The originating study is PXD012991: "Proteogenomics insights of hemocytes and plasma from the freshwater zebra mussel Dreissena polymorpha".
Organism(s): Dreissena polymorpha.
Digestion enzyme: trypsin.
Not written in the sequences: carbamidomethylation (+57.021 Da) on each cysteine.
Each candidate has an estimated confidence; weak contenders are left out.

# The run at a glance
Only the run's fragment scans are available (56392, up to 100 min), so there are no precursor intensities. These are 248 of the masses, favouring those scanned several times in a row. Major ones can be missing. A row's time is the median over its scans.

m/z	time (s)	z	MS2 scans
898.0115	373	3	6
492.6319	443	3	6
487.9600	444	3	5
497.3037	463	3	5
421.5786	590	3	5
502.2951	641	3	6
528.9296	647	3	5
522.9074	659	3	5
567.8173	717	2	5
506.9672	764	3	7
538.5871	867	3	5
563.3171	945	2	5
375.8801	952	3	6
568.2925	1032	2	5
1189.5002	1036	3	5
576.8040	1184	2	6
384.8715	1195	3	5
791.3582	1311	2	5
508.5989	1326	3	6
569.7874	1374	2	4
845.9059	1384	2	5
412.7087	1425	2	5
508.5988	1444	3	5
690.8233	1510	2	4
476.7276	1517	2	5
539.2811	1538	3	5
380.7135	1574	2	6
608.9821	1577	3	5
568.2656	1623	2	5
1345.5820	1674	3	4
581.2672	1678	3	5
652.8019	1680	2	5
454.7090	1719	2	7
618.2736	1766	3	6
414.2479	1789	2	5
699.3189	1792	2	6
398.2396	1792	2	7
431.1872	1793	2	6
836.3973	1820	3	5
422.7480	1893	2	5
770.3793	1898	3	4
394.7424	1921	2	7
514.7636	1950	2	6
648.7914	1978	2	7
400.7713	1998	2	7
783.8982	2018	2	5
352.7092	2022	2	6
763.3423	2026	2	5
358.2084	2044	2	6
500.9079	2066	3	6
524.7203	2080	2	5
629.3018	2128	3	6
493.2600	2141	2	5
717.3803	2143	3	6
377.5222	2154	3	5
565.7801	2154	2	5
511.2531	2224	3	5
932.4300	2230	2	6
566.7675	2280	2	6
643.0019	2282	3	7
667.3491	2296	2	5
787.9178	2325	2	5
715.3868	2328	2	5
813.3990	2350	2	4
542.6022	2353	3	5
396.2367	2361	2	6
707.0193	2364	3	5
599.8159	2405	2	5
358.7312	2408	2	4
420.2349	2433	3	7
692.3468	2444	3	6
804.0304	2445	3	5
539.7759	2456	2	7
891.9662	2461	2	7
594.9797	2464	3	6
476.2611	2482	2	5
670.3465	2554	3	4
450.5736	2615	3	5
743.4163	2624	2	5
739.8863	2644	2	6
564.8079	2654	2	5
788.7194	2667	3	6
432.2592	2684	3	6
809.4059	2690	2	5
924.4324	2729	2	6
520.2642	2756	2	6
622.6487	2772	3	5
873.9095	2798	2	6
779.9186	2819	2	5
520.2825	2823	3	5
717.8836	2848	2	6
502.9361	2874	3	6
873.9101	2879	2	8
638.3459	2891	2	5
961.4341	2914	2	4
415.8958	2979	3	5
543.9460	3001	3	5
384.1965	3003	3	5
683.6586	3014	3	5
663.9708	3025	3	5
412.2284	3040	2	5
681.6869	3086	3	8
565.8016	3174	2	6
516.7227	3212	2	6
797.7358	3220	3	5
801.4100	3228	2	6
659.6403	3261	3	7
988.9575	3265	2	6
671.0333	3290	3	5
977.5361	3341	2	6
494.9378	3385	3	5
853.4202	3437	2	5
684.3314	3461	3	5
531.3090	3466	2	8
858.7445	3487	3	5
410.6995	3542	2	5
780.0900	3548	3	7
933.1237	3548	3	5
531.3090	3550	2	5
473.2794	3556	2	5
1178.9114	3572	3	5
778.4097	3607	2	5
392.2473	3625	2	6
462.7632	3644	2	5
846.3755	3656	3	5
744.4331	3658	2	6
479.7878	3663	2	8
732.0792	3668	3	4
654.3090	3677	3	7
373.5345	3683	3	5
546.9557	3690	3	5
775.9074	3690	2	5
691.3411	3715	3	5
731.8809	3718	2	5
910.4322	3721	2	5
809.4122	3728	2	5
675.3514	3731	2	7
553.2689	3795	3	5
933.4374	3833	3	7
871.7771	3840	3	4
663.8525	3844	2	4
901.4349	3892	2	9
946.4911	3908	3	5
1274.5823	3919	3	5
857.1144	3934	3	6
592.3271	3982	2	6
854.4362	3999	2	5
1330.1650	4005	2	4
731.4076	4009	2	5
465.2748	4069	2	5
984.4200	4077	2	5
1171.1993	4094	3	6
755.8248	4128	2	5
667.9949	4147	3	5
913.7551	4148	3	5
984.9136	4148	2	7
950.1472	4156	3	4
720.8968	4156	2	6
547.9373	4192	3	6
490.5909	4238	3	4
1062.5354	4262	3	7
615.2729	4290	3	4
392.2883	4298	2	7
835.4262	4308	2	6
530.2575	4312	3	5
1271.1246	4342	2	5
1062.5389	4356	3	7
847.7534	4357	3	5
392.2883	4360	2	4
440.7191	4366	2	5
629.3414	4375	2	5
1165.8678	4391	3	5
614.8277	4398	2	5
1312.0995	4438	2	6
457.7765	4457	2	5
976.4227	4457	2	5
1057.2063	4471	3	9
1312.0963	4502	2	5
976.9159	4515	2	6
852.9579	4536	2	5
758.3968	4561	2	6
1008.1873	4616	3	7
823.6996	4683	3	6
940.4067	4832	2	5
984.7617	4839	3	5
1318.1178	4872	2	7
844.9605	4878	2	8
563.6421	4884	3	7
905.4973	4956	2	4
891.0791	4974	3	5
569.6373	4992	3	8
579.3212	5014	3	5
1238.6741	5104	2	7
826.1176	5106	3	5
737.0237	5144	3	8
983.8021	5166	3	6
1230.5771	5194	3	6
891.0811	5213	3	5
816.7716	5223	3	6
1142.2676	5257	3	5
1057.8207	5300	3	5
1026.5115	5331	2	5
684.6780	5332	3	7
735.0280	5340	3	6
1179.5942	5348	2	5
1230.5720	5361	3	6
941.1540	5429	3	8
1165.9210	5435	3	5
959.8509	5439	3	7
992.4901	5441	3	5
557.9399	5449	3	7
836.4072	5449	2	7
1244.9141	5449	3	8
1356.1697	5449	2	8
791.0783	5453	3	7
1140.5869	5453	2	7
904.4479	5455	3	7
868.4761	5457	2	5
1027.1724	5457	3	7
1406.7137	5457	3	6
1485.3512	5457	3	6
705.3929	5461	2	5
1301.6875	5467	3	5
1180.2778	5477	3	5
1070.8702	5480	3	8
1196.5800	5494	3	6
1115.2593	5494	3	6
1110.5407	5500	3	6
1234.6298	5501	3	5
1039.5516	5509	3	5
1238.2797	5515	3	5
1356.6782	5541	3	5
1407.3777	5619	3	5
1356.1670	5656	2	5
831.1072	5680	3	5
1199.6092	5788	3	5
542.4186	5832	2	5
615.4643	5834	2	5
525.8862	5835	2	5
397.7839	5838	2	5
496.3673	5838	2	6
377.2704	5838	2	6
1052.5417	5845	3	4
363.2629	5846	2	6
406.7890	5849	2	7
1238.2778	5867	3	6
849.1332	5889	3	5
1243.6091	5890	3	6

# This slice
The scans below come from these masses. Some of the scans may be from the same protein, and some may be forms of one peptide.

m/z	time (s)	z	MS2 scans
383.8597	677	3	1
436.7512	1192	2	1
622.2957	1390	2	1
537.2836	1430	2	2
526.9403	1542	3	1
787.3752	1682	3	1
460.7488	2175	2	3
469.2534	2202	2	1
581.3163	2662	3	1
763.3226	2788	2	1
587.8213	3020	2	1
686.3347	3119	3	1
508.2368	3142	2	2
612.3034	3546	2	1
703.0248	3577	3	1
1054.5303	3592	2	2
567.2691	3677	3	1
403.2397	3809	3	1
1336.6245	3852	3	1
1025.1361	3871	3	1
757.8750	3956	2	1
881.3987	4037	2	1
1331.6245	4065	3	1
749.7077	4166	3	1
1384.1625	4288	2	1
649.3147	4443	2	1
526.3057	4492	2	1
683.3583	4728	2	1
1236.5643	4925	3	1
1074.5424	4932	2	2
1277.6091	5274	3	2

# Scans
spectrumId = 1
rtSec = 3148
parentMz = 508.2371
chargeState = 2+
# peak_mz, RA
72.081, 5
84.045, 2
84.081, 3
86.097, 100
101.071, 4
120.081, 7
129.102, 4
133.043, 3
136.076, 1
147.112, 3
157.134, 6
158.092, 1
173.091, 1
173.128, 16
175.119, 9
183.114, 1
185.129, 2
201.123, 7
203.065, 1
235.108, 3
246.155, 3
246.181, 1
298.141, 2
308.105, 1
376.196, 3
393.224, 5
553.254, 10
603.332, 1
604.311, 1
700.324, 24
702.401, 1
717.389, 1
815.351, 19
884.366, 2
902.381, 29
Best candidate: ISDFCFAR (confidence 99%)
Source protein: Uncharacterized protein (DPMN_056791, A0A9D4CV33)
Ions assigned: {"L/I immonium": 86.097, "F immonium": 120.081, "C(cam) immonium": 133.043, "y1-NH3": 158.092, "a2": 173.128, "y1": 175.119, "b2-H2O": 183.114, "b2": 201.123, "internal SD": 203.065, "y2": 246.155, "b3-H2O": 298.141, "internal FC": 308.105, "y3-NH3": 376.196, "y3": 393.224, "y4": 553.254, "y5": 700.324, "y6": 815.351, "y7-H2O": 884.366, "y7": 902.381}

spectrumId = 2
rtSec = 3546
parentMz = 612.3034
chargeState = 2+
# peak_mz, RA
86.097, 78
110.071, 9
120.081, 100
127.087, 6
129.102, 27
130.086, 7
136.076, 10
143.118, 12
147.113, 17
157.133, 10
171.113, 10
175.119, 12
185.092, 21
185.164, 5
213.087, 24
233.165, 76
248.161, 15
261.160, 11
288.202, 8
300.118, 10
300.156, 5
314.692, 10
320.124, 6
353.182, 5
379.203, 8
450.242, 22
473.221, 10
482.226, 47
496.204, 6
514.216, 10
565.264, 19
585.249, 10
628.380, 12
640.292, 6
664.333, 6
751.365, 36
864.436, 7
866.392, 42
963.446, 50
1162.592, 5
Best candidate: LFPDSVDAMTK (confidence 99%)
Source protein: Uncharacterized protein (DPMN_114026, A0A9D4KJ51)
Ions assigned: {"L/I immonium": 86.097, "F immonium": 120.081, "y1-H2O": 129.102, "y1-NH3": 130.086, "y1": 147.113, "internal PD-CO": 185.092, "internal PD": 213.087, "a2": 233.165, "y2": 248.161, "b2": 261.160, "internal PDS": 300.118, "y3": 379.203, "y4": 450.242, "y9-H2O^2": 473.221, "y9^2": 482.226, "internal PDSVD": 514.216, "y5": 565.264, "internal PDSVDA": 585.249, "y6": 664.333, "y7": 751.365, "y8": 866.392, "y9": 963.446}

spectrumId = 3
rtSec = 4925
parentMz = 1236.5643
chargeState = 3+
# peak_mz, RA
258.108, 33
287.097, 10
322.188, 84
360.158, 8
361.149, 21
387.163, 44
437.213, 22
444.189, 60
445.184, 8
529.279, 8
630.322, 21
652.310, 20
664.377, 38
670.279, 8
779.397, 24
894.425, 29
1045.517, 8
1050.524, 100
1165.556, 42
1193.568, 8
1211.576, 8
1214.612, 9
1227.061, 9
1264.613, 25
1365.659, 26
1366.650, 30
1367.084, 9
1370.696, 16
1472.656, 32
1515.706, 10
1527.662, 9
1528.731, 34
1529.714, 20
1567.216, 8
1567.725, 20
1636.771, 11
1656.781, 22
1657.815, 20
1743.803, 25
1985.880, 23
Best candidate: EQFGISTPDFYCYLNQSGAYTVDGVDDVKDFR selected as M+1 (confidence 90%)
Source protein: Uncharacterized protein (DPMN_114026, A0A9D4KJ51)
Ions assigned: {"b2": 258.108, "y2": 322.188, "internal PDF": 360.158, "b3-H2O": 387.163, "y3": 437.213, "b4-H2O": 444.189, "y5": 664.377, "y6": 779.397, "y7": 894.425, "y9": 1050.524, "y10": 1165.556, "y11": 1264.613, "y12": 1365.659, "y25^2": 1472.656, "y13": 1528.731, "y15": 1656.781, "y16": 1743.803}

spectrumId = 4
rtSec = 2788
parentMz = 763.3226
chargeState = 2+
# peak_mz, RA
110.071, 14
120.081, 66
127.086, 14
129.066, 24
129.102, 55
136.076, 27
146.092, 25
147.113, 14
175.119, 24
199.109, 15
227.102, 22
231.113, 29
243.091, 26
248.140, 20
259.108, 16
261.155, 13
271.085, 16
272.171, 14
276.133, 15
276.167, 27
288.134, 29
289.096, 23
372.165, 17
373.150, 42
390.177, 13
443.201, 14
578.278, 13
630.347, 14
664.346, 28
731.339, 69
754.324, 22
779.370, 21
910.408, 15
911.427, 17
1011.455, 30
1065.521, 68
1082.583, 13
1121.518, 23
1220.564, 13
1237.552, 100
Best candidate: no confident match

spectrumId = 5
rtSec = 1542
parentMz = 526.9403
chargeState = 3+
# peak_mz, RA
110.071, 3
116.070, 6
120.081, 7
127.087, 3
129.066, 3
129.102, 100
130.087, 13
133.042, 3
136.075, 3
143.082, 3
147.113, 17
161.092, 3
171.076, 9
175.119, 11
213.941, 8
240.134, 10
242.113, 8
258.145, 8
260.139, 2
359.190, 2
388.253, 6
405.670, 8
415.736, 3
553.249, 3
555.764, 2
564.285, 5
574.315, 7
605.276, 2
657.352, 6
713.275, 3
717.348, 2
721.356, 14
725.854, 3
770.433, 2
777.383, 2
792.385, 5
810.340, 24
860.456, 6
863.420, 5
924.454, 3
Best candidate: KTEKEELM(ox)ADLQK (confidence 99%)
Source protein: Uncharacterized protein (DPMN_056791, A0A9D4CV33)
Ions assigned: {"y1-H2O": 129.102, "y1-NH3": 130.087, "y1": 147.113, "y2-NH3": 258.145, "b3": 359.190, "y3": 388.253, "y5": 574.315, "y6-CH4SO": 657.352, "y12-NH3^2": 717.348, "y6": 721.356, "y12^2": 725.854, "y7-CH4SO": 770.433}

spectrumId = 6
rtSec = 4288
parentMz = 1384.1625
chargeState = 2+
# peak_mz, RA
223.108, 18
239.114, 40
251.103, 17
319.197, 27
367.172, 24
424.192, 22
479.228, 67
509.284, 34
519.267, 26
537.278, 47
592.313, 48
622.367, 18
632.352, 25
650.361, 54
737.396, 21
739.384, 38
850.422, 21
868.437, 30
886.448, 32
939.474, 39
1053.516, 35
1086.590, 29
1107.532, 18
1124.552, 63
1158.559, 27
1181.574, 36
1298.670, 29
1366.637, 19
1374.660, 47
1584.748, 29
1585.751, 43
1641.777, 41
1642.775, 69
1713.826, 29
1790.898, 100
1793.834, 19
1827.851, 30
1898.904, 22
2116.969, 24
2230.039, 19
Best candidate: not identified

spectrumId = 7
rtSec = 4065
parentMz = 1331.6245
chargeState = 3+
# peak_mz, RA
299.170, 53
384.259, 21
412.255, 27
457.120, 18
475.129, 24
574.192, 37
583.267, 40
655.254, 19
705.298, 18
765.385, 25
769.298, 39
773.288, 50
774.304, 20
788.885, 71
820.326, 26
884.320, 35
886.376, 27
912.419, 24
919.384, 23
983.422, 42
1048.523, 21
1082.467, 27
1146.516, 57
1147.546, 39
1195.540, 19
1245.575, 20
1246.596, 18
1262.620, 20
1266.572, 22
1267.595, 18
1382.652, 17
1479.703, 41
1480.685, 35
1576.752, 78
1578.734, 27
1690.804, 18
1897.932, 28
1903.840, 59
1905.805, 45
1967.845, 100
Best candidate: ALNIYSEKEVDQYQGAAQYENPPHVYALTDNMYR selected as M+2 (confidence 70%) or ALNIYSEKEVDQYQ(deam)GAAQYENPPHVYALTDNMYR selected as M+1 (confidence 5%) or other (confidence 25%)
Either deamidation, or the instrument picked a heavier isotope.
Source protein: Uncharacterized protein (DPMN_114026, A0A9D4KJ51), if the peptide is right
Ions assigned, assuming the first: {"b3": 299.170, "a4": 384.259, "b4": 412.255, "y4": 583.267, "y13^2": 788.885, "y7": 912.419, "b9": 1048.523, "y9": 1146.516, "y10": 1245.575, "b11": 1262.620, "y11": 1382.652, "y12": 1479.703, "y13": 1576.752, "y14": 1690.804, "y32^2": 1903.840}

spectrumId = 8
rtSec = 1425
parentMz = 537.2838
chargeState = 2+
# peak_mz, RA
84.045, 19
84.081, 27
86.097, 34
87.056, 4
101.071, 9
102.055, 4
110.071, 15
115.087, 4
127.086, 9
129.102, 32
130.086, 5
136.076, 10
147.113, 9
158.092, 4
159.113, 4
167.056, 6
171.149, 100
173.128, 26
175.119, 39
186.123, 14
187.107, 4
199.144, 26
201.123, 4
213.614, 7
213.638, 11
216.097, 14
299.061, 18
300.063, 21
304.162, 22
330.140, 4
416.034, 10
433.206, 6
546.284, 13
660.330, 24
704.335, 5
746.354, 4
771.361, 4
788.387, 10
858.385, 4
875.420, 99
Best candidate: VVSQNLEER (confidence 99%)
Source protein: Uncharacterized protein (DPMN_114026, A0A9D4KJ51)
Ions assigned: {"E-H2O immonium": 84.045, "L/I immonium": 86.097, "N immonium": 87.056, "Q immonium": 101.071, "E immonium": 102.055, "y1-NH3": 158.092, "internal VS-CO": 159.113, "a2": 171.149, "y1": 175.119, "internal VS": 187.107, "b2": 199.144, "internal SQ": 216.097, "y2": 304.162, "internal SQN": 330.140, "y3": 433.206, "y4": 546.284, "y5": 660.330, "y6-NH3": 771.361, "y6": 788.387, "y7-NH3": 858.385, "y7": 875.420}

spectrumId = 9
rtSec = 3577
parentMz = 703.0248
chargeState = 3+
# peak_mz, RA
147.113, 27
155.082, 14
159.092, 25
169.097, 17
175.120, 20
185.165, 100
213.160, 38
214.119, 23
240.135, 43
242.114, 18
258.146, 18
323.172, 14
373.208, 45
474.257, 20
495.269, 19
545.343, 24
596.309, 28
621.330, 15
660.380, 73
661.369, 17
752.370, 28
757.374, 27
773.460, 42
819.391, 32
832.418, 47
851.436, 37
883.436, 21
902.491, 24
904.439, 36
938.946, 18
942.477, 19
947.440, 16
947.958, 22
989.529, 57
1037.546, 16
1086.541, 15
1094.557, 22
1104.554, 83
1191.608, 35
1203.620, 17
Best candidate: VIEKGDDFVDSEIDRLEK (confidence 99%)
Source protein: Endoplasmic reticulum resident protein 29 C-terminal domain-containing protein (DPMN_016028, A0A9D4N8X0)
Ions assigned: {"y1": 147.113, "a2": 185.165, "b2": 213.160, "y2-H2O": 258.146, "y8^2": 495.269, "y4": 545.343, "b7": 757.374, "y6": 773.460, "y14^2": 819.391, "y15^2": 883.436, "y7": 902.491, "b8": 904.439, "y16-H2O^2": 938.946, "y16^2": 947.958, "y8": 989.529, "y9-H2O": 1086.541, "y9": 1104.554, "y10": 1203.620}

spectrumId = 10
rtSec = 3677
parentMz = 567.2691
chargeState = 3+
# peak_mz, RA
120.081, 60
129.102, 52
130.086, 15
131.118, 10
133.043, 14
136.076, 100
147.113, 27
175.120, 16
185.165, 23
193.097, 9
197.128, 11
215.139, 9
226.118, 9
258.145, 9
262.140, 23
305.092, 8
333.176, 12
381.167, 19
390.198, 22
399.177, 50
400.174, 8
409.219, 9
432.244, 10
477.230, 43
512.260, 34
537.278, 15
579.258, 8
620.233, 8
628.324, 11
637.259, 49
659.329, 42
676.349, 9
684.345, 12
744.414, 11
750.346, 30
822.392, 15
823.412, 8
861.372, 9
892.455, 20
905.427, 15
Best candidate: NFHIFYQLCSGADK (confidence 99%)
Source protein: Uncharacterized protein (DPMN_114026, A0A9D4KJ51)
Ions assigned: {"F immonium": 120.081, "y1-H2O": 129.102, "y1-NH3": 130.086, "C(cam) immonium": 133.043, "Y immonium": 136.076, "y1": 147.113, "y2": 262.140, "internal CSG": 305.092, "y3": 333.176, "b3-H2O": 381.167, "y4": 390.198, "b3": 399.177, "y5": 477.230, "b4": 512.260, "y6-NH3": 620.233, "y6": 637.259, "b5": 659.329, "y7": 750.346, "b6": 822.392, "y8-NH3": 861.372}

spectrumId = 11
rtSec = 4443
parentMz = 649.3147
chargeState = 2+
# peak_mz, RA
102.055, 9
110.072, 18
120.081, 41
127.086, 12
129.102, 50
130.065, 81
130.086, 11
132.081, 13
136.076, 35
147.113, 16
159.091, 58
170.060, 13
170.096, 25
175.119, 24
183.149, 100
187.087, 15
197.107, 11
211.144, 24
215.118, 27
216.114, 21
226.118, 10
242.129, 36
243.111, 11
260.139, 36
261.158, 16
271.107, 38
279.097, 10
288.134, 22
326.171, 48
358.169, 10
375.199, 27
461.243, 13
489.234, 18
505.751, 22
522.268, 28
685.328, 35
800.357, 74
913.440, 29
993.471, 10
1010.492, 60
Best candidate: WTPIDYFNNK (confidence 99%)
Source protein: Uncharacterized protein (DPMN_114026, A0A9D4KJ51)
Ions assigned: {"F immonium": 120.081, "y1-H2O": 129.102, "y1-NH3": 130.086, "Y immonium": 136.076, "y1": 147.113, "W immonium": 159.091, "internal PI-CO": 183.149, "internal PI": 211.144, "a2": 260.139, "y2": 261.158, "internal DY": 279.097, "b2": 288.134, "internal PID": 326.171, "y3-NH3": 358.169, "y3": 375.199, "internal PIDY": 489.234, "y8^2": 505.751, "y4": 522.268, "y5": 685.328, "y6": 800.357, "y7": 913.440, "y8-NH3": 993.471, "y8": 1010.492}

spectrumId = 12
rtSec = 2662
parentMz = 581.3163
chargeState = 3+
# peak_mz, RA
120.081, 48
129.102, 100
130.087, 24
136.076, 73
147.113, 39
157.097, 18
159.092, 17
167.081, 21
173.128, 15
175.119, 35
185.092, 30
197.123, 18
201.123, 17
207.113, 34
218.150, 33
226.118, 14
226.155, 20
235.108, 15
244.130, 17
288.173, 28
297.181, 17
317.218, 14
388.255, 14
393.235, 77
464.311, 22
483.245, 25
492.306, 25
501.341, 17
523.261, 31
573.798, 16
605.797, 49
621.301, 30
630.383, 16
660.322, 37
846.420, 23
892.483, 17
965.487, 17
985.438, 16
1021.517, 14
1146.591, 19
Best candidate: RVHVTQEDFELAVAK (confidence 90%)
Source protein: AAA+ ATPase domain-containing protein (DPMN_057700, A0A9D4C0Q5)
Ions assigned: {"b2-NH3^2": 120.081, "y1-H2O": 129.102, "y1-NH3": 130.087, "y1": 147.113, "b3^2": 197.123, "y2-NH3": 201.123, "y2": 218.150, "b5-H2O^2": 288.173, "b5^2": 297.181, "y3": 317.218, "y4": 388.255, "b3": 393.235, "a4": 464.311, "b8^2": 483.245, "b4": 492.306, "y5": 501.341, "b10^2": 621.301, "y6": 630.383, "y8": 892.483, "b8": 965.487, "y9": 1021.517}

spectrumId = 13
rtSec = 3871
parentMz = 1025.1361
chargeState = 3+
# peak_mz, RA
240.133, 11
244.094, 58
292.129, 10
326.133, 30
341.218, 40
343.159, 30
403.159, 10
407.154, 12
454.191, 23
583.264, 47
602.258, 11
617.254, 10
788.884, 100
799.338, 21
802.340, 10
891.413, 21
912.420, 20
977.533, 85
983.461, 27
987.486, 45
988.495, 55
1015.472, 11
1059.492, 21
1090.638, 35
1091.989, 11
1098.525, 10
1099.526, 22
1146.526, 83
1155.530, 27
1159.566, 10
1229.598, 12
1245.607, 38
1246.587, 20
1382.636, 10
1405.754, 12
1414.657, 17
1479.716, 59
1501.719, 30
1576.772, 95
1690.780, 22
Best candidate: EVDQYQGAAQYENPPHVYALTDNMYR selected as M+1 (confidence 90%)
Source protein: Uncharacterized protein (DPMN_114026, A0A9D4KJ51)
Ions assigned: {"internal DQ": 244.094, "internal QY": 292.129, "b3-H2O": 326.133, "internal VDQ": 343.159, "internal DQY": 407.154, "b4-H2O": 454.191, "y4": 583.264, "b5-H2O": 617.254, "y13^2": 788.884, "y6": 799.338, "b7-H2O": 802.340, "y7": 912.420, "y8": 983.461, "y9": 1146.526, "y20^2": 1155.530, "y10": 1245.607, "y11": 1382.636, "y12": 1479.716, "y13": 1576.772, "y14": 1690.780}

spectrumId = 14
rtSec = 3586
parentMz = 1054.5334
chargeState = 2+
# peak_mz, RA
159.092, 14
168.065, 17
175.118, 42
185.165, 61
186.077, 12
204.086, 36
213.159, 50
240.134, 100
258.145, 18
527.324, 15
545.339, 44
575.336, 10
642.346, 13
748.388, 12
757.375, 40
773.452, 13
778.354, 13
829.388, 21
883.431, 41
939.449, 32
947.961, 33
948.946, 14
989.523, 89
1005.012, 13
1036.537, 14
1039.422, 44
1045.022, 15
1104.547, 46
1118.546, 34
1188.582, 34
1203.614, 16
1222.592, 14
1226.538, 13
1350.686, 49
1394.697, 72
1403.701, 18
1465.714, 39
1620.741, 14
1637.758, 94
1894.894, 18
Best candidate: VIEKGDDFVDSEIDRLEK selected as M+1 (confidence 99%)
Source protein: Endoplasmic reticulum resident protein 29 C-terminal domain-containing protein (DPMN_016028, A0A9D4N8X0)
Ions assigned: {"a2": 185.165, "b2": 213.159, "y2-H2O": 258.145, "b5": 527.324, "y4": 545.339, "b6": 642.346, "b7": 757.375, "y6": 773.452, "y15^2": 883.431, "y16-NH3^2": 939.449, "y16^2": 947.961, "y8": 989.523, "p-H2O^2": 1045.022, "y9": 1104.547, "b10": 1118.546, "y10": 1203.614, "y11": 1350.686, "y12": 1465.714, "y14-NH3": 1620.741, "y14": 1637.758, "y16": 1894.894}

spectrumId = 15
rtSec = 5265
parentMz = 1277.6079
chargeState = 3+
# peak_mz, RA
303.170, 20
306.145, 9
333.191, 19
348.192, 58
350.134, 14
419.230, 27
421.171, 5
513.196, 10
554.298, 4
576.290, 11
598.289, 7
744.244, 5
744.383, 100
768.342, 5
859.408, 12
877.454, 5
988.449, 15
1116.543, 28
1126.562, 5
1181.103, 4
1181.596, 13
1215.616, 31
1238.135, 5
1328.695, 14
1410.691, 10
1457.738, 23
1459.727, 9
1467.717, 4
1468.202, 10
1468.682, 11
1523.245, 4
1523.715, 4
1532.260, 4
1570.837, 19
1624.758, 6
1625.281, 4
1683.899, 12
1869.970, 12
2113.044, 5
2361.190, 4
Best candidate: ALYAYDAQDTDELTFNEGEIIEIVKEDPAGWWK selected as M+1 (confidence 45%) or ALYAYDAQDTDELTFN(deam)EGEIIEIVKEDPAGWWK (confidence 30%) or other (confidence 25%)
Either deamidation, or the instrument picked a heavier isotope.
Source protein: Uncharacterized protein (DPMN_114026, A0A9D4KJ51), if the peptide is right
Ions assigned, assuming the first: {"y2": 333.191, "b3": 348.192, "internal AYD": 350.134, "b4": 419.230, "internal AYDA": 421.171, "internal YAYD": 513.196, "y4": 576.290, "y6": 744.383, "b7": 768.342, "y7": 859.408, "y8": 988.449, "y9": 1116.543, "y20^2": 1181.103, "y20^2 13C": 1181.596, "y10": 1215.616, "y11": 1328.695, "y12": 1457.738, "y25^2": 1467.717, "y13": 1570.837, "y28^2": 1624.758, "y14": 1683.899, "y16": 1869.970, "y18": 2113.044, "y20": 2361.190}

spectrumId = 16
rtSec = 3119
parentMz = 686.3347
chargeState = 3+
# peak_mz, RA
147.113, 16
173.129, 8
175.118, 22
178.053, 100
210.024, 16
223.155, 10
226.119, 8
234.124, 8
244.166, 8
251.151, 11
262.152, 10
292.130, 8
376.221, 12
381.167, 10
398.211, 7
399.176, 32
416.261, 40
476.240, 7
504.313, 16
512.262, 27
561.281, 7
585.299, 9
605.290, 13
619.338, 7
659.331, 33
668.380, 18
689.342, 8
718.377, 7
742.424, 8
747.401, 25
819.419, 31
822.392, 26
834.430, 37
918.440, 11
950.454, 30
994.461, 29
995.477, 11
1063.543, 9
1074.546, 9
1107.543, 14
Against scan 10, this peptide measures about 357.20 Da heavier. Shared peaks include that scan's b3, b4, b5, b6 and y1. Shifted by that mass: that scan's y2 to 619.338 (y5 here), y4 to 747.401 (y7 here), y5 to 834.430 (y8 here), y6 to 994.461 (y9 here), y7 to 1107.543 (y10 here).
Best candidate: NFHIFYQLCSGADKTQK (confidence 99%)
Source protein: Uncharacterized protein (DPMN_114026, A0A9D4KJ51)
Ions assigned: {"y1": 147.113, "internal HI-CO": 223.155, "a2": 234.124, "internal HI": 251.151, "internal YQ": 292.130, "y3": 376.221, "b3-H2O": 381.167, "b3": 399.176, "y4": 504.313, "b4": 512.262, "internal HIFY": 561.281, "y5": 619.338, "b5": 659.331, "y7": 747.401, "b6": 822.392, "y8": 834.430, "b7": 950.454, "y9": 994.461, "b8": 1063.543, "y10": 1107.543}

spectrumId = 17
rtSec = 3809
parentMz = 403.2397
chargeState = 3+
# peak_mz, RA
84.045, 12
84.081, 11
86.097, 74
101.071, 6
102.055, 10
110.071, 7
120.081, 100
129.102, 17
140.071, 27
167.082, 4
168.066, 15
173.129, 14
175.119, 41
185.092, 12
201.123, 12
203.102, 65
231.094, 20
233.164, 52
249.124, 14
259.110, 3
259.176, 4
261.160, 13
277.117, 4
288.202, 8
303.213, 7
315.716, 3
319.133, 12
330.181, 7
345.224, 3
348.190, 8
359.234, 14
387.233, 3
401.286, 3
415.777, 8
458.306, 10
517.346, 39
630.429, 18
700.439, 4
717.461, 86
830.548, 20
Best candidate: TEFLSLLTKR (confidence 99%)
Source protein: Uncharacterized protein (DPMN_114026, A0A9D4KJ51)
Ions assigned: {"E-H2O immonium": 84.045, "K-NH3 immonium": 84.081, "L/I immonium": 86.097, "E immonium": 102.055, "F immonium": 120.081, "internal LS-CO": 173.129, "y1": 175.119, "internal LS": 201.123, "a2": 203.102, "b2": 231.094, "internal FL-CO": 233.164, "internal EF-CO": 249.124, "internal EF-H2O": 259.110, "y4^2": 259.176, "internal FL": 261.160, "internal EF": 277.117, "y2": 303.213, "y5^2": 315.716, "internal FLS-H2O": 330.181, "internal FLS": 348.190, "y6^2": 359.234, "y3-NH3": 387.233, "y7^2": 415.777, "y4": 517.346, "y5": 630.429, "y6-NH3": 700.439, "y6": 717.461, "y7": 830.548}

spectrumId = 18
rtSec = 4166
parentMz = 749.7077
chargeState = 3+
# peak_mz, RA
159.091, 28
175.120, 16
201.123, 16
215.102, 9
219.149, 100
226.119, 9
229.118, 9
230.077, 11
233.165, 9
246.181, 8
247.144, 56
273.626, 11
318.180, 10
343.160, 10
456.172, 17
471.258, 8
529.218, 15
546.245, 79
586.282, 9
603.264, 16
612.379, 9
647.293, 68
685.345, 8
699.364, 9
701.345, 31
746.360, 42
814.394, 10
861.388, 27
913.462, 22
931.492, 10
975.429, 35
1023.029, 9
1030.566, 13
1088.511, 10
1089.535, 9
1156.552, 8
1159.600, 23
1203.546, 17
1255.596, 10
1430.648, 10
Best candidate: FVVDLDKNIDINDVTPNCR (confidence 99%)
Source protein: AAA+ ATPase domain-containing protein (DPMN_057700, A0A9D4C0Q5)
Ions assigned: {"y1": 175.120, "internal VT": 201.123, "internal VD": 215.102, "a2": 219.149, "internal DL": 229.118, "internal ND": 230.077, "b2": 247.144, "y4^2": 273.626, "internal NID": 343.160, "internal LDKN": 471.258, "y4-NH3": 529.218, "y4": 546.245, "y5": 647.293, "b12-NH3^2": 685.345, "y6": 746.360, "y7": 861.388, "b8": 931.492, "y8": 975.429, "y9": 1088.511, "b10": 1159.600, "y10": 1203.546}

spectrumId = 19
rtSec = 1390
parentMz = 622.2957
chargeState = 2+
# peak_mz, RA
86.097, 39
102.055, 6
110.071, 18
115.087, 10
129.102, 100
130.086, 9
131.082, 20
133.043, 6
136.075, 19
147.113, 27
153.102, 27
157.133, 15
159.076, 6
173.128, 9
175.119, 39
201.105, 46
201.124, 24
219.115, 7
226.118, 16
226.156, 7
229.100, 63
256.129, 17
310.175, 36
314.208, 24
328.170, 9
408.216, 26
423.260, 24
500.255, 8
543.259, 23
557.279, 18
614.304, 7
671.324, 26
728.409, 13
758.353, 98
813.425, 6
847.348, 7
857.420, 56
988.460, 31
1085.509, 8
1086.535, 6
Best candidate: SAPMVSNGGPGNR (confidence 99%)
Source protein: Uncharacterized protein (DPMN_114026, A0A9D4KJ51)
Ions assigned: {"a2": 131.082, "b2": 159.076, "y1": 175.119, "b3": 256.129, "y3-H2O": 328.170, "y5": 500.255, "y11^2": 543.259, "y6": 557.279, "y7": 671.324, "y8": 758.353, "y9": 857.420, "y10": 988.460, "y11": 1085.509}

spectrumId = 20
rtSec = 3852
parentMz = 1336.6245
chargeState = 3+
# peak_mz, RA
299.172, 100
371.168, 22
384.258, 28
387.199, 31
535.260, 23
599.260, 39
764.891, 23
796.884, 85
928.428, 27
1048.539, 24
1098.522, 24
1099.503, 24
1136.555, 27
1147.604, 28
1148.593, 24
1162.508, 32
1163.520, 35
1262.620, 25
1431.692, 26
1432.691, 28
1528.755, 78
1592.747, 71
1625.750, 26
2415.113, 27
Best candidate: ALNIYSEKEVDQYQGAAQYENPPHVYALTDNM(ox)YR selected as M+1 (confidence 85%) or other (confidence 15%)
Source protein: Uncharacterized protein (DPMN_114026, A0A9D4KJ51)
Ions assigned: {"b3": 299.172, "y4-CH4SO": 535.260, "y4": 599.260, "y13^2": 796.884, "y7": 928.428, "b9": 1048.539, "y9-CH4SO": 1098.522, "y18^2": 1099.503, "b10": 1147.604, "y9": 1162.508, "y20^2": 1163.520, "b11": 1262.620, "y13-CH4SO": 1528.755, "y13": 1592.747, "b21": 2415.113}

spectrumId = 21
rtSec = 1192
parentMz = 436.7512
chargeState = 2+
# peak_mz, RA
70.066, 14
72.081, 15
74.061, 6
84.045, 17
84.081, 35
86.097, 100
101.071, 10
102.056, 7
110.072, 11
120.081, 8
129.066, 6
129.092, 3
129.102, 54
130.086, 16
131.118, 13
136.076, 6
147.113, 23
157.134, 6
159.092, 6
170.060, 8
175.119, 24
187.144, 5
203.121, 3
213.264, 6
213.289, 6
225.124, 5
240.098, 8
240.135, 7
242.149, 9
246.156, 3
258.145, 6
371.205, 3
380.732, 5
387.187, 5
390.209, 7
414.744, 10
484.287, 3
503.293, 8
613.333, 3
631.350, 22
Best candidate: QLQRAEK (confidence 55%) or LQQLSQR (confidence 5%) or other (confidence 40%)
Different peptides fit this precursor.
Ions assigned, assuming the first: {"E-H2O immonium": 84.045, "K-NH3 immonium": 84.081, "L/I immonium": 86.097, "a1": 101.071, "E immonium": 102.056, "y1-H2O": 129.102, "y1-NH3": 130.086, "y1": 147.113, "b2-NH3": 225.124, "b2": 242.149, "y2-H2O": 258.145, "y4": 503.293, "y5-H2O": 613.333, "y5": 631.350}

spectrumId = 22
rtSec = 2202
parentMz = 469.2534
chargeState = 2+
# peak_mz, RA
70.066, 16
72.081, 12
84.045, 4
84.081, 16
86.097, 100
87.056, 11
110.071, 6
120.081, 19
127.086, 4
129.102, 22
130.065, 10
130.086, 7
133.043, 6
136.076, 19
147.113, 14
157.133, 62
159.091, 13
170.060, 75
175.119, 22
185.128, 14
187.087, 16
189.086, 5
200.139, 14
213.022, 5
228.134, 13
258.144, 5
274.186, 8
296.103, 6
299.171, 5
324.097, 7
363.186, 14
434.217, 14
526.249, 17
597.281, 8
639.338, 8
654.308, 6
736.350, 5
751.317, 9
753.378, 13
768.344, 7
Best candidate: ALNIYSEK (confidence 99%)
Source protein: Uncharacterized protein (DPMN_114026, A0A9D4KJ51)
Ions assigned: {"E-H2O immonium": 84.045, "K-NH3 immonium": 84.081, "L/I immonium": 86.097, "N immonium": 87.056, "y1-H2O": 129.102, "y1-NH3": 130.086, "Y immonium": 136.076, "y1": 147.113, "a2": 157.133, "b2": 185.128, "internal LN-CO": 200.139, "internal LN": 228.134, "y2-H2O": 258.144, "b3": 299.171, "y3": 363.186, "y4": 526.249, "y5": 639.338, "y6-NH3": 736.350, "y6": 753.378}

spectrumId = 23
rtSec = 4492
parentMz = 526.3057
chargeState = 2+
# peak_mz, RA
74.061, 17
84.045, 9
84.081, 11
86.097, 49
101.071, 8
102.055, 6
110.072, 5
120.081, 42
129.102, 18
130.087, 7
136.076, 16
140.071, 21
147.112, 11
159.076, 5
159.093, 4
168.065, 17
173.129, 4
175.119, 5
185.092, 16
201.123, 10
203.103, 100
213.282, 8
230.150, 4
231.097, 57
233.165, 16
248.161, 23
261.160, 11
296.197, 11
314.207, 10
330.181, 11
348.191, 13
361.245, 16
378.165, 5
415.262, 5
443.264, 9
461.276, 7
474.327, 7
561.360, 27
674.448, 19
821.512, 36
Compared with scan 17, this peptide measures about 156.10 Da lighter. Shared peaks include scan 17's b2. Moved by the same mass: scan 17's y2 to 147.112 (y1 here), y4 to 361.245 (y3 here), y5 to 474.327 (y4 here), y6 to 561.360 (y5 here), y7 to 674.448 (y6 here).
Best candidate: TEFLSLLTK (confidence 99%)
Source protein: Uncharacterized protein (DPMN_114026, A0A9D4KJ51)
Ions assigned: {"a1": 74.061, "E-H2O immonium": 84.045, "K-NH3 immonium": 84.081, "L/I immonium": 86.097, "E immonium": 102.055, "F immonium": 120.081, "y1-H2O": 129.102, "y1-NH3": 130.087, "y1": 147.112, "internal LS-CO": 173.129, "internal LS": 201.123, "a2": 203.103, "y2-H2O": 230.150, "b2": 231.097, "internal FL-CO": 233.165, "y2": 248.161, "internal FL": 261.160, "internal LSL-H2O": 296.197, "internal LSL": 314.207, "internal FLS-H2O": 330.181, "internal FLS": 348.191, "y3": 361.245, "b3": 378.165, "internal FLSL": 461.276, "y4": 474.327, "y5": 561.360, "y6": 674.448, "y7": 821.512}

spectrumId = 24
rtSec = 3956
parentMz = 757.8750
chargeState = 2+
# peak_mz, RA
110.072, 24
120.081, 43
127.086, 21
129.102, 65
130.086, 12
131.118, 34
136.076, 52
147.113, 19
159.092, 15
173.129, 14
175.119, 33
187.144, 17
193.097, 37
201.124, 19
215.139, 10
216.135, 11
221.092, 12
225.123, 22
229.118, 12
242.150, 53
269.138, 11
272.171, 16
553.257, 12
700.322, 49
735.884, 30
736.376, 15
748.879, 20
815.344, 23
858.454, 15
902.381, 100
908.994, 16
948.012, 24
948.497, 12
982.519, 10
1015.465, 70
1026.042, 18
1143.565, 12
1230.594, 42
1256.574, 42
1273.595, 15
Against scan 1, this peptide measures about 499.28 Da heavier. Recurring here: that scan's y1, y4, y5, y6 and y7.
Best candidate: LQSK(carb)ISDFCFAR (confidence 80%) or other (confidence 20%)
Source protein: Uncharacterized protein (DPMN_056791, A0A9D4CV33), if the peptide is right
Ions assigned: {"F immonium": 120.081, "internal IS-CO": 173.129, "y1": 175.119, "internal IS": 201.124, "b2-NH3": 225.123, "b2": 242.150, "y4": 553.257, "y5": 700.322, "y6": 815.344, "y7": 902.381, "y8": 1015.465, "y10-NH3": 1256.574, "y10": 1273.595}

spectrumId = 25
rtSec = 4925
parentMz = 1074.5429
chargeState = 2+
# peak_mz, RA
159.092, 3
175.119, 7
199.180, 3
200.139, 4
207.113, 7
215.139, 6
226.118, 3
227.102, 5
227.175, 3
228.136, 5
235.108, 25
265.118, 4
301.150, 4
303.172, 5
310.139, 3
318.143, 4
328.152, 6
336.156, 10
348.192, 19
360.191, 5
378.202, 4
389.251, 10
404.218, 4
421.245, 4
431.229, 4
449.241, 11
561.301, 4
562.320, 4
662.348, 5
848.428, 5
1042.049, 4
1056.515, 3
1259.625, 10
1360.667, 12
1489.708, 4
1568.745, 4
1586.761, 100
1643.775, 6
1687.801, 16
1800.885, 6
Best candidate: YAILTPETWPQWTGDITR (confidence 99%)
Source protein: Uncharacterized protein (DPMN_114026, A0A9D4KJ51)
Ions assigned: {"W immonium": 159.092, "y1": 175.119, "internal IL-CO": 199.180, "a2": 207.113, "internal LT": 215.139, "internal PQ": 226.118, "internal PE": 227.102, "internal IL": 227.175, "b2": 235.108, "internal TPE-H2O": 310.139, "internal TPE": 328.152, "b3": 348.192, "y3": 389.251, "y5": 561.301, "b5": 562.320, "y6": 662.348, "y7": 848.428, "y9-NH3": 1056.515, "y10": 1259.625, "y11": 1360.667, "y12": 1489.708, "y13-H2O": 1568.745, "y13": 1586.761, "y14": 1687.801, "y15": 1800.885}

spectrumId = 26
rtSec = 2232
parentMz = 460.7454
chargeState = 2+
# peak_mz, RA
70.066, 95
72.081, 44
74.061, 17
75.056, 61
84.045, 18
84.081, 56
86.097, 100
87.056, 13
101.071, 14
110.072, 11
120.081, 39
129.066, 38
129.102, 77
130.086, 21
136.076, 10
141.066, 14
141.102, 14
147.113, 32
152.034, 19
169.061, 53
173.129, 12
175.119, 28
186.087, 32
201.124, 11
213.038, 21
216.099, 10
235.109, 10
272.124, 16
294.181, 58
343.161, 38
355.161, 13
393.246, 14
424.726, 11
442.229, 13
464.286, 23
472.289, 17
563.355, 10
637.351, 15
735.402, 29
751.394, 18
Best candidate: GQGDVAVFK (confidence 99%)
Source protein: Uncharacterized protein (DPMN_114026, A0A9D4KJ51)
Ions assigned: {"V immonium": 72.081, "Q-NH3 immonium": 84.045, "K-NH3 immonium": 84.081, "Q immonium": 101.071, "F immonium": 120.081, "y1-H2O": 129.102, "y1-NH3": 130.086, "y1": 147.113, "b2-NH3": 169.061, "b2": 186.087, "internal GDV": 272.124, "y2": 294.181, "internal GDVA": 343.161, "y3": 393.246, "y4": 464.286, "y5": 563.355, "y7": 735.402}

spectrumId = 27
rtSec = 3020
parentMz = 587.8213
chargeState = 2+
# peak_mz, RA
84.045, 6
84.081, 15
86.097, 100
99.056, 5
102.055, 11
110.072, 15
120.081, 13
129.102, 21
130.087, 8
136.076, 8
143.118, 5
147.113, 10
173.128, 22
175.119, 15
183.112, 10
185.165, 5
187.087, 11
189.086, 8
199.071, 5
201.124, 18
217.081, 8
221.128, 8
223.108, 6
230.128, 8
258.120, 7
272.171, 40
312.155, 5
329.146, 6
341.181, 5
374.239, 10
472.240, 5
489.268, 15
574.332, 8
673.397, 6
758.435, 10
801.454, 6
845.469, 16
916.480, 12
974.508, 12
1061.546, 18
Best candidate: ISESGIVDNLK (confidence 99%)
Source protein: Uncharacterized protein (DPMN_114026, A0A9D4KJ51)
Ions assigned: {"E-H2O immonium": 84.045, "K-NH3 immonium": 84.081, "L/I immonium": 86.097, "E immonium": 102.055, "y1-H2O": 129.102, "y1-NH3": 130.087, "y1": 147.113, "a2": 173.128, "b2-H2O": 183.112, "internal SE-CO": 189.086, "internal SE-H2O": 199.071, "b2": 201.124, "internal SE": 217.081, "b3-H2O": 312.155, "internal VDN": 329.146, "y3": 374.239, "y4-NH3": 472.240, "y4": 489.268, "y7": 758.435, "y8": 845.469, "y9": 974.508, "y10": 1061.546}

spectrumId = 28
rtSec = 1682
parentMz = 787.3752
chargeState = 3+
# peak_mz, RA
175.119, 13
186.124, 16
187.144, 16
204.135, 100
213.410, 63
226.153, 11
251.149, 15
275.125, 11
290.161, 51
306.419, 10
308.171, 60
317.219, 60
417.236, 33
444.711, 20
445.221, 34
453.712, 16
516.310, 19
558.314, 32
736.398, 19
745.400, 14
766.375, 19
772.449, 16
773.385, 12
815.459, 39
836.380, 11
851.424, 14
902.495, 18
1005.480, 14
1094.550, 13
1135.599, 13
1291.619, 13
Best candidate: GIHHLM(ox)NSVNM(ox)DKDQYQLGK (confidence 90%)
Source protein: Uncharacterized protein (DPMN_114026, A0A9D4KJ51)
Ions assigned: {"y2-H2O": 186.124, "y2": 204.135, "internal IH": 251.149, "internal HH": 275.125, "b3-H2O": 290.161, "b3": 308.171, "y3": 317.219, "b8-H2O^2": 444.711, "b8^2": 453.712, "b5": 558.314, "y6": 736.398, "y7": 851.424, "b9": 1005.480, "y9": 1094.550, "y11-CH4SO": 1291.619}

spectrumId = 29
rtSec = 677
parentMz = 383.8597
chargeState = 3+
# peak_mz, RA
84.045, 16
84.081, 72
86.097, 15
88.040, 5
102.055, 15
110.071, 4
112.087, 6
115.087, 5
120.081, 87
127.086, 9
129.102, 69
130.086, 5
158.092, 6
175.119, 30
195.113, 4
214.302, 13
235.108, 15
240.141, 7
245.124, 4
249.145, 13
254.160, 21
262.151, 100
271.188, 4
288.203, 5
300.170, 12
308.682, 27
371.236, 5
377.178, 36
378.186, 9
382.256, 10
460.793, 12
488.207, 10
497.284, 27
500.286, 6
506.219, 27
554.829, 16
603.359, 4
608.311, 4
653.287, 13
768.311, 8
Best candidate: RPKDFEDSR (confidence 99%)
Source protein: Uncharacterized protein (DPMN_114026, A0A9D4KJ51)
Ions assigned: {"E-H2O immonium": 84.045, "K-NH3 immonium": 84.081, "D immonium": 88.040, "E immonium": 102.055, "R-NH3 immonium": 112.087, "F immonium": 120.081, "y1-NH3": 158.092, "y1": 175.119, "b4-H2O^2": 240.141, "y2-NH3": 245.124, "b4^2": 249.145, "b2": 254.160, "y2": 262.151, "y3": 377.178, "p-NH3^3": 378.186, "b3": 382.256, "y4-H2O": 488.207, "b4": 497.284, "y4": 506.219, "y5": 653.287, "y6": 768.311}

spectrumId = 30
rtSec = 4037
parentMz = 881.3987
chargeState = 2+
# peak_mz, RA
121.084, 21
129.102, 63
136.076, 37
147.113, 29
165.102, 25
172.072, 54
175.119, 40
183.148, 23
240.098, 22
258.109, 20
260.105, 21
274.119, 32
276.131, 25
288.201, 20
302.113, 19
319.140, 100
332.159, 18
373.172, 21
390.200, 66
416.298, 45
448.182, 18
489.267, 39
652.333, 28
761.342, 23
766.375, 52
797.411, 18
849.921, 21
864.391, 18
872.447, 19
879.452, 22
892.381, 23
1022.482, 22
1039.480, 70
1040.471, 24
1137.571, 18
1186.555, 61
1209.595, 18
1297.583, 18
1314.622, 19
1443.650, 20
Best candidate: NGFEQFCINYVNEK (confidence 99%)
Source protein: Uncharacterized protein (DPMN_114026, A0A9D4KJ51)
Ions assigned: {"y1-H2O": 129.102, "Y immonium": 136.076, "y1": 147.113, "b2": 172.072, "internal EQ-H2O": 240.098, "internal EQ": 258.109, "b3-NH3": 302.113, "b3": 319.140, "y3-NH3": 373.172, "y3": 390.200, "b4": 448.182, "y4": 489.267, "y5": 652.333, "y6": 766.375, "y7": 879.452, "y8": 1039.480, "y9": 1186.555, "y10-NH3": 1297.583, "y10": 1314.622, "y11": 1443.650}

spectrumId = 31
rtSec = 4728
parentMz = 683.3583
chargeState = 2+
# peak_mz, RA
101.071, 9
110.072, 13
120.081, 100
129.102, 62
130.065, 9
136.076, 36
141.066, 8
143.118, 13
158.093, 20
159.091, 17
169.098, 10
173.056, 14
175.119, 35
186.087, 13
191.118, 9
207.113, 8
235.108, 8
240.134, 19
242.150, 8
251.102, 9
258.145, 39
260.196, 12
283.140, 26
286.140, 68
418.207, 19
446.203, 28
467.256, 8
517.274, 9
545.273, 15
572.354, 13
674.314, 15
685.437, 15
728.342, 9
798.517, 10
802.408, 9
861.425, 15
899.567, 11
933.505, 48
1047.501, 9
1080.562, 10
Best candidate: DGLFPANYVEKI (confidence 90%)
Source protein: Uncharacterized protein (DPMN_114026, A0A9D4KJ51)
Ions assigned: {"F immonium": 120.081, "Y immonium": 136.076, "internal AN-CO": 158.093, "internal PA": 169.098, "b2": 173.056, "internal AN": 186.087, "a3": 258.145, "y2": 260.196, "internal PAN": 283.140, "b3": 286.140, "internal PANY": 446.203, "y8^2": 467.256, "internal PANYV": 545.273, "internal PANYVE": 674.314, "y8": 933.505, "y9": 1080.562}

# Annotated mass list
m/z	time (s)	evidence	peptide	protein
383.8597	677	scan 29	RPKDFEDSR	Uncharacterized protein (A0A9D4KJ51)
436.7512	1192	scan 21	QLQRAEK (uncertain)	-
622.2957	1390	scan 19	SAPMVSNGGPGNR	Uncharacterized protein (A0A9D4KJ51)
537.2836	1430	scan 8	VVSQNLEER	Uncharacterized protein (A0A9D4KJ51)
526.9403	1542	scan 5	KTEKEELM(ox)ADLQK	Uncharacterized protein (A0A9D4CV33)
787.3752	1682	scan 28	GIHHLM(ox)NSVNM(ox)DKDQYQLGK	Uncharacterized protein (A0A9D4KJ51)
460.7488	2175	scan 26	GQGDVAVFK	Uncharacterized protein (A0A9D4KJ51)
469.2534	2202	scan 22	ALNIYSEK	Uncharacterized protein (A0A9D4KJ51)
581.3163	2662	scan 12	RVHVTQEDFELAVAK	AAA+ ATPase domain-containing protein (A0A9D4C0Q5)
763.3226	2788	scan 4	unknown	-
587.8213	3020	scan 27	ISESGIVDNLK	Uncharacterized protein (A0A9D4KJ51)
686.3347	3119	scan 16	NFHIFYQLCSGADKTQK	Uncharacterized protein (A0A9D4KJ51)
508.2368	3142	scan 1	ISDFCFAR	Uncharacterized protein (A0A9D4CV33)
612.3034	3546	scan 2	LFPDSVDAMTK	Uncharacterized protein (A0A9D4KJ51)
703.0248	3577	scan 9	VIEKGDDFVDSEIDRLEK	Endoplasmic reticulum resident protein 29 C-terminal domain-containing protein (A0A9D4N8X0)
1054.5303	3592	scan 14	VIEKGDDFVDSEIDRLEK selected as M+1	Endoplasmic reticulum resident protein 29 C-terminal domain-containing protein (A0A9D4N8X0)
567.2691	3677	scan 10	NFHIFYQLCSGADK	Uncharacterized protein (A0A9D4KJ51)
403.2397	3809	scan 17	TEFLSLLTKR	Uncharacterized protein (A0A9D4KJ51)
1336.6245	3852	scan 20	ALNIYSEKEVDQYQGAAQYENPPHVYALTDNM(ox)YR selected as M+1	Uncharacterized protein (A0A9D4KJ51)
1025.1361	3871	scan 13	EVDQYQGAAQYENPPHVYALTDNMYR selected as M+1	Uncharacterized protein (A0A9D4KJ51)
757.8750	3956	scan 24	LQSK(carb)ISDFCFAR (uncertain)	Uncharacterized protein (A0A9D4CV33), if the peptide is right
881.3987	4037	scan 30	NGFEQFCINYVNEK	Uncharacterized protein (A0A9D4KJ51)
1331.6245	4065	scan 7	ALNIYSEKEVDQYQGAAQYENPPHVYALTDNMYR selected as M+2 (uncertain)	Uncharacterized protein (A0A9D4KJ51), if the peptide is right
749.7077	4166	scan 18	FVVDLDKNIDINDVTPNCR	AAA+ ATPase domain-containing protein (A0A9D4C0Q5)
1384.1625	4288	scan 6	unknown	-
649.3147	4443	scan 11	WTPIDYFNNK	Uncharacterized protein (A0A9D4KJ51)
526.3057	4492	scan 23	TEFLSLLTK	Uncharacterized protein (A0A9D4KJ51)
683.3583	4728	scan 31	DGLFPANYVEKI	Uncharacterized protein (A0A9D4KJ51)
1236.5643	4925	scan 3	EQFGISTPDFYCYLNQSGAYTVDGVDDVKDFR selected as M+1	Uncharacterized protein (A0A9D4KJ51)
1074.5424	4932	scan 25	YAILTPETWPQWTGDITR	Uncharacterized protein (A0A9D4KJ51)
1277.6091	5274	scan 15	ALYAYDAQDTDELTFNEGEIIEIVKEDPAGWWK selected as M+1 (only a guess)	Uncharacterized protein (A0A9D4KJ51), if the peptide is right

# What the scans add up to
- Scans 1 and 5: 2 peptides of Uncharacterized protein (DPMN_056791, A0A9D4CV33). These scans cover residues 22-42 of its 83 residues. Scan 24 may belong here too.
- Scans 2, 3, 8, 10, 11, 13, 16, 17, 19, 20, 22, 23, 25, 26, 27, 28, 29, 30 and 31: 19 peptides of Uncharacterized protein (DPMN_114026, A0A9D4KJ51). These scans cover residues 7-17, 41-74, 176-233, 375-388, 412-421, 521-531, 570-578, 612-649, 828-837, 876-884, 907-919 and 1074-1085 of its 1085 residues. Scans 7 and 15 may belong here too.
- Scans 12 and 18: 2 peptides of AAA+ ATPase domain-containing protein (DPMN_057700, A0A9D4C0Q5). These scans cover residues 154-172 and 434-448 of its 465 residues.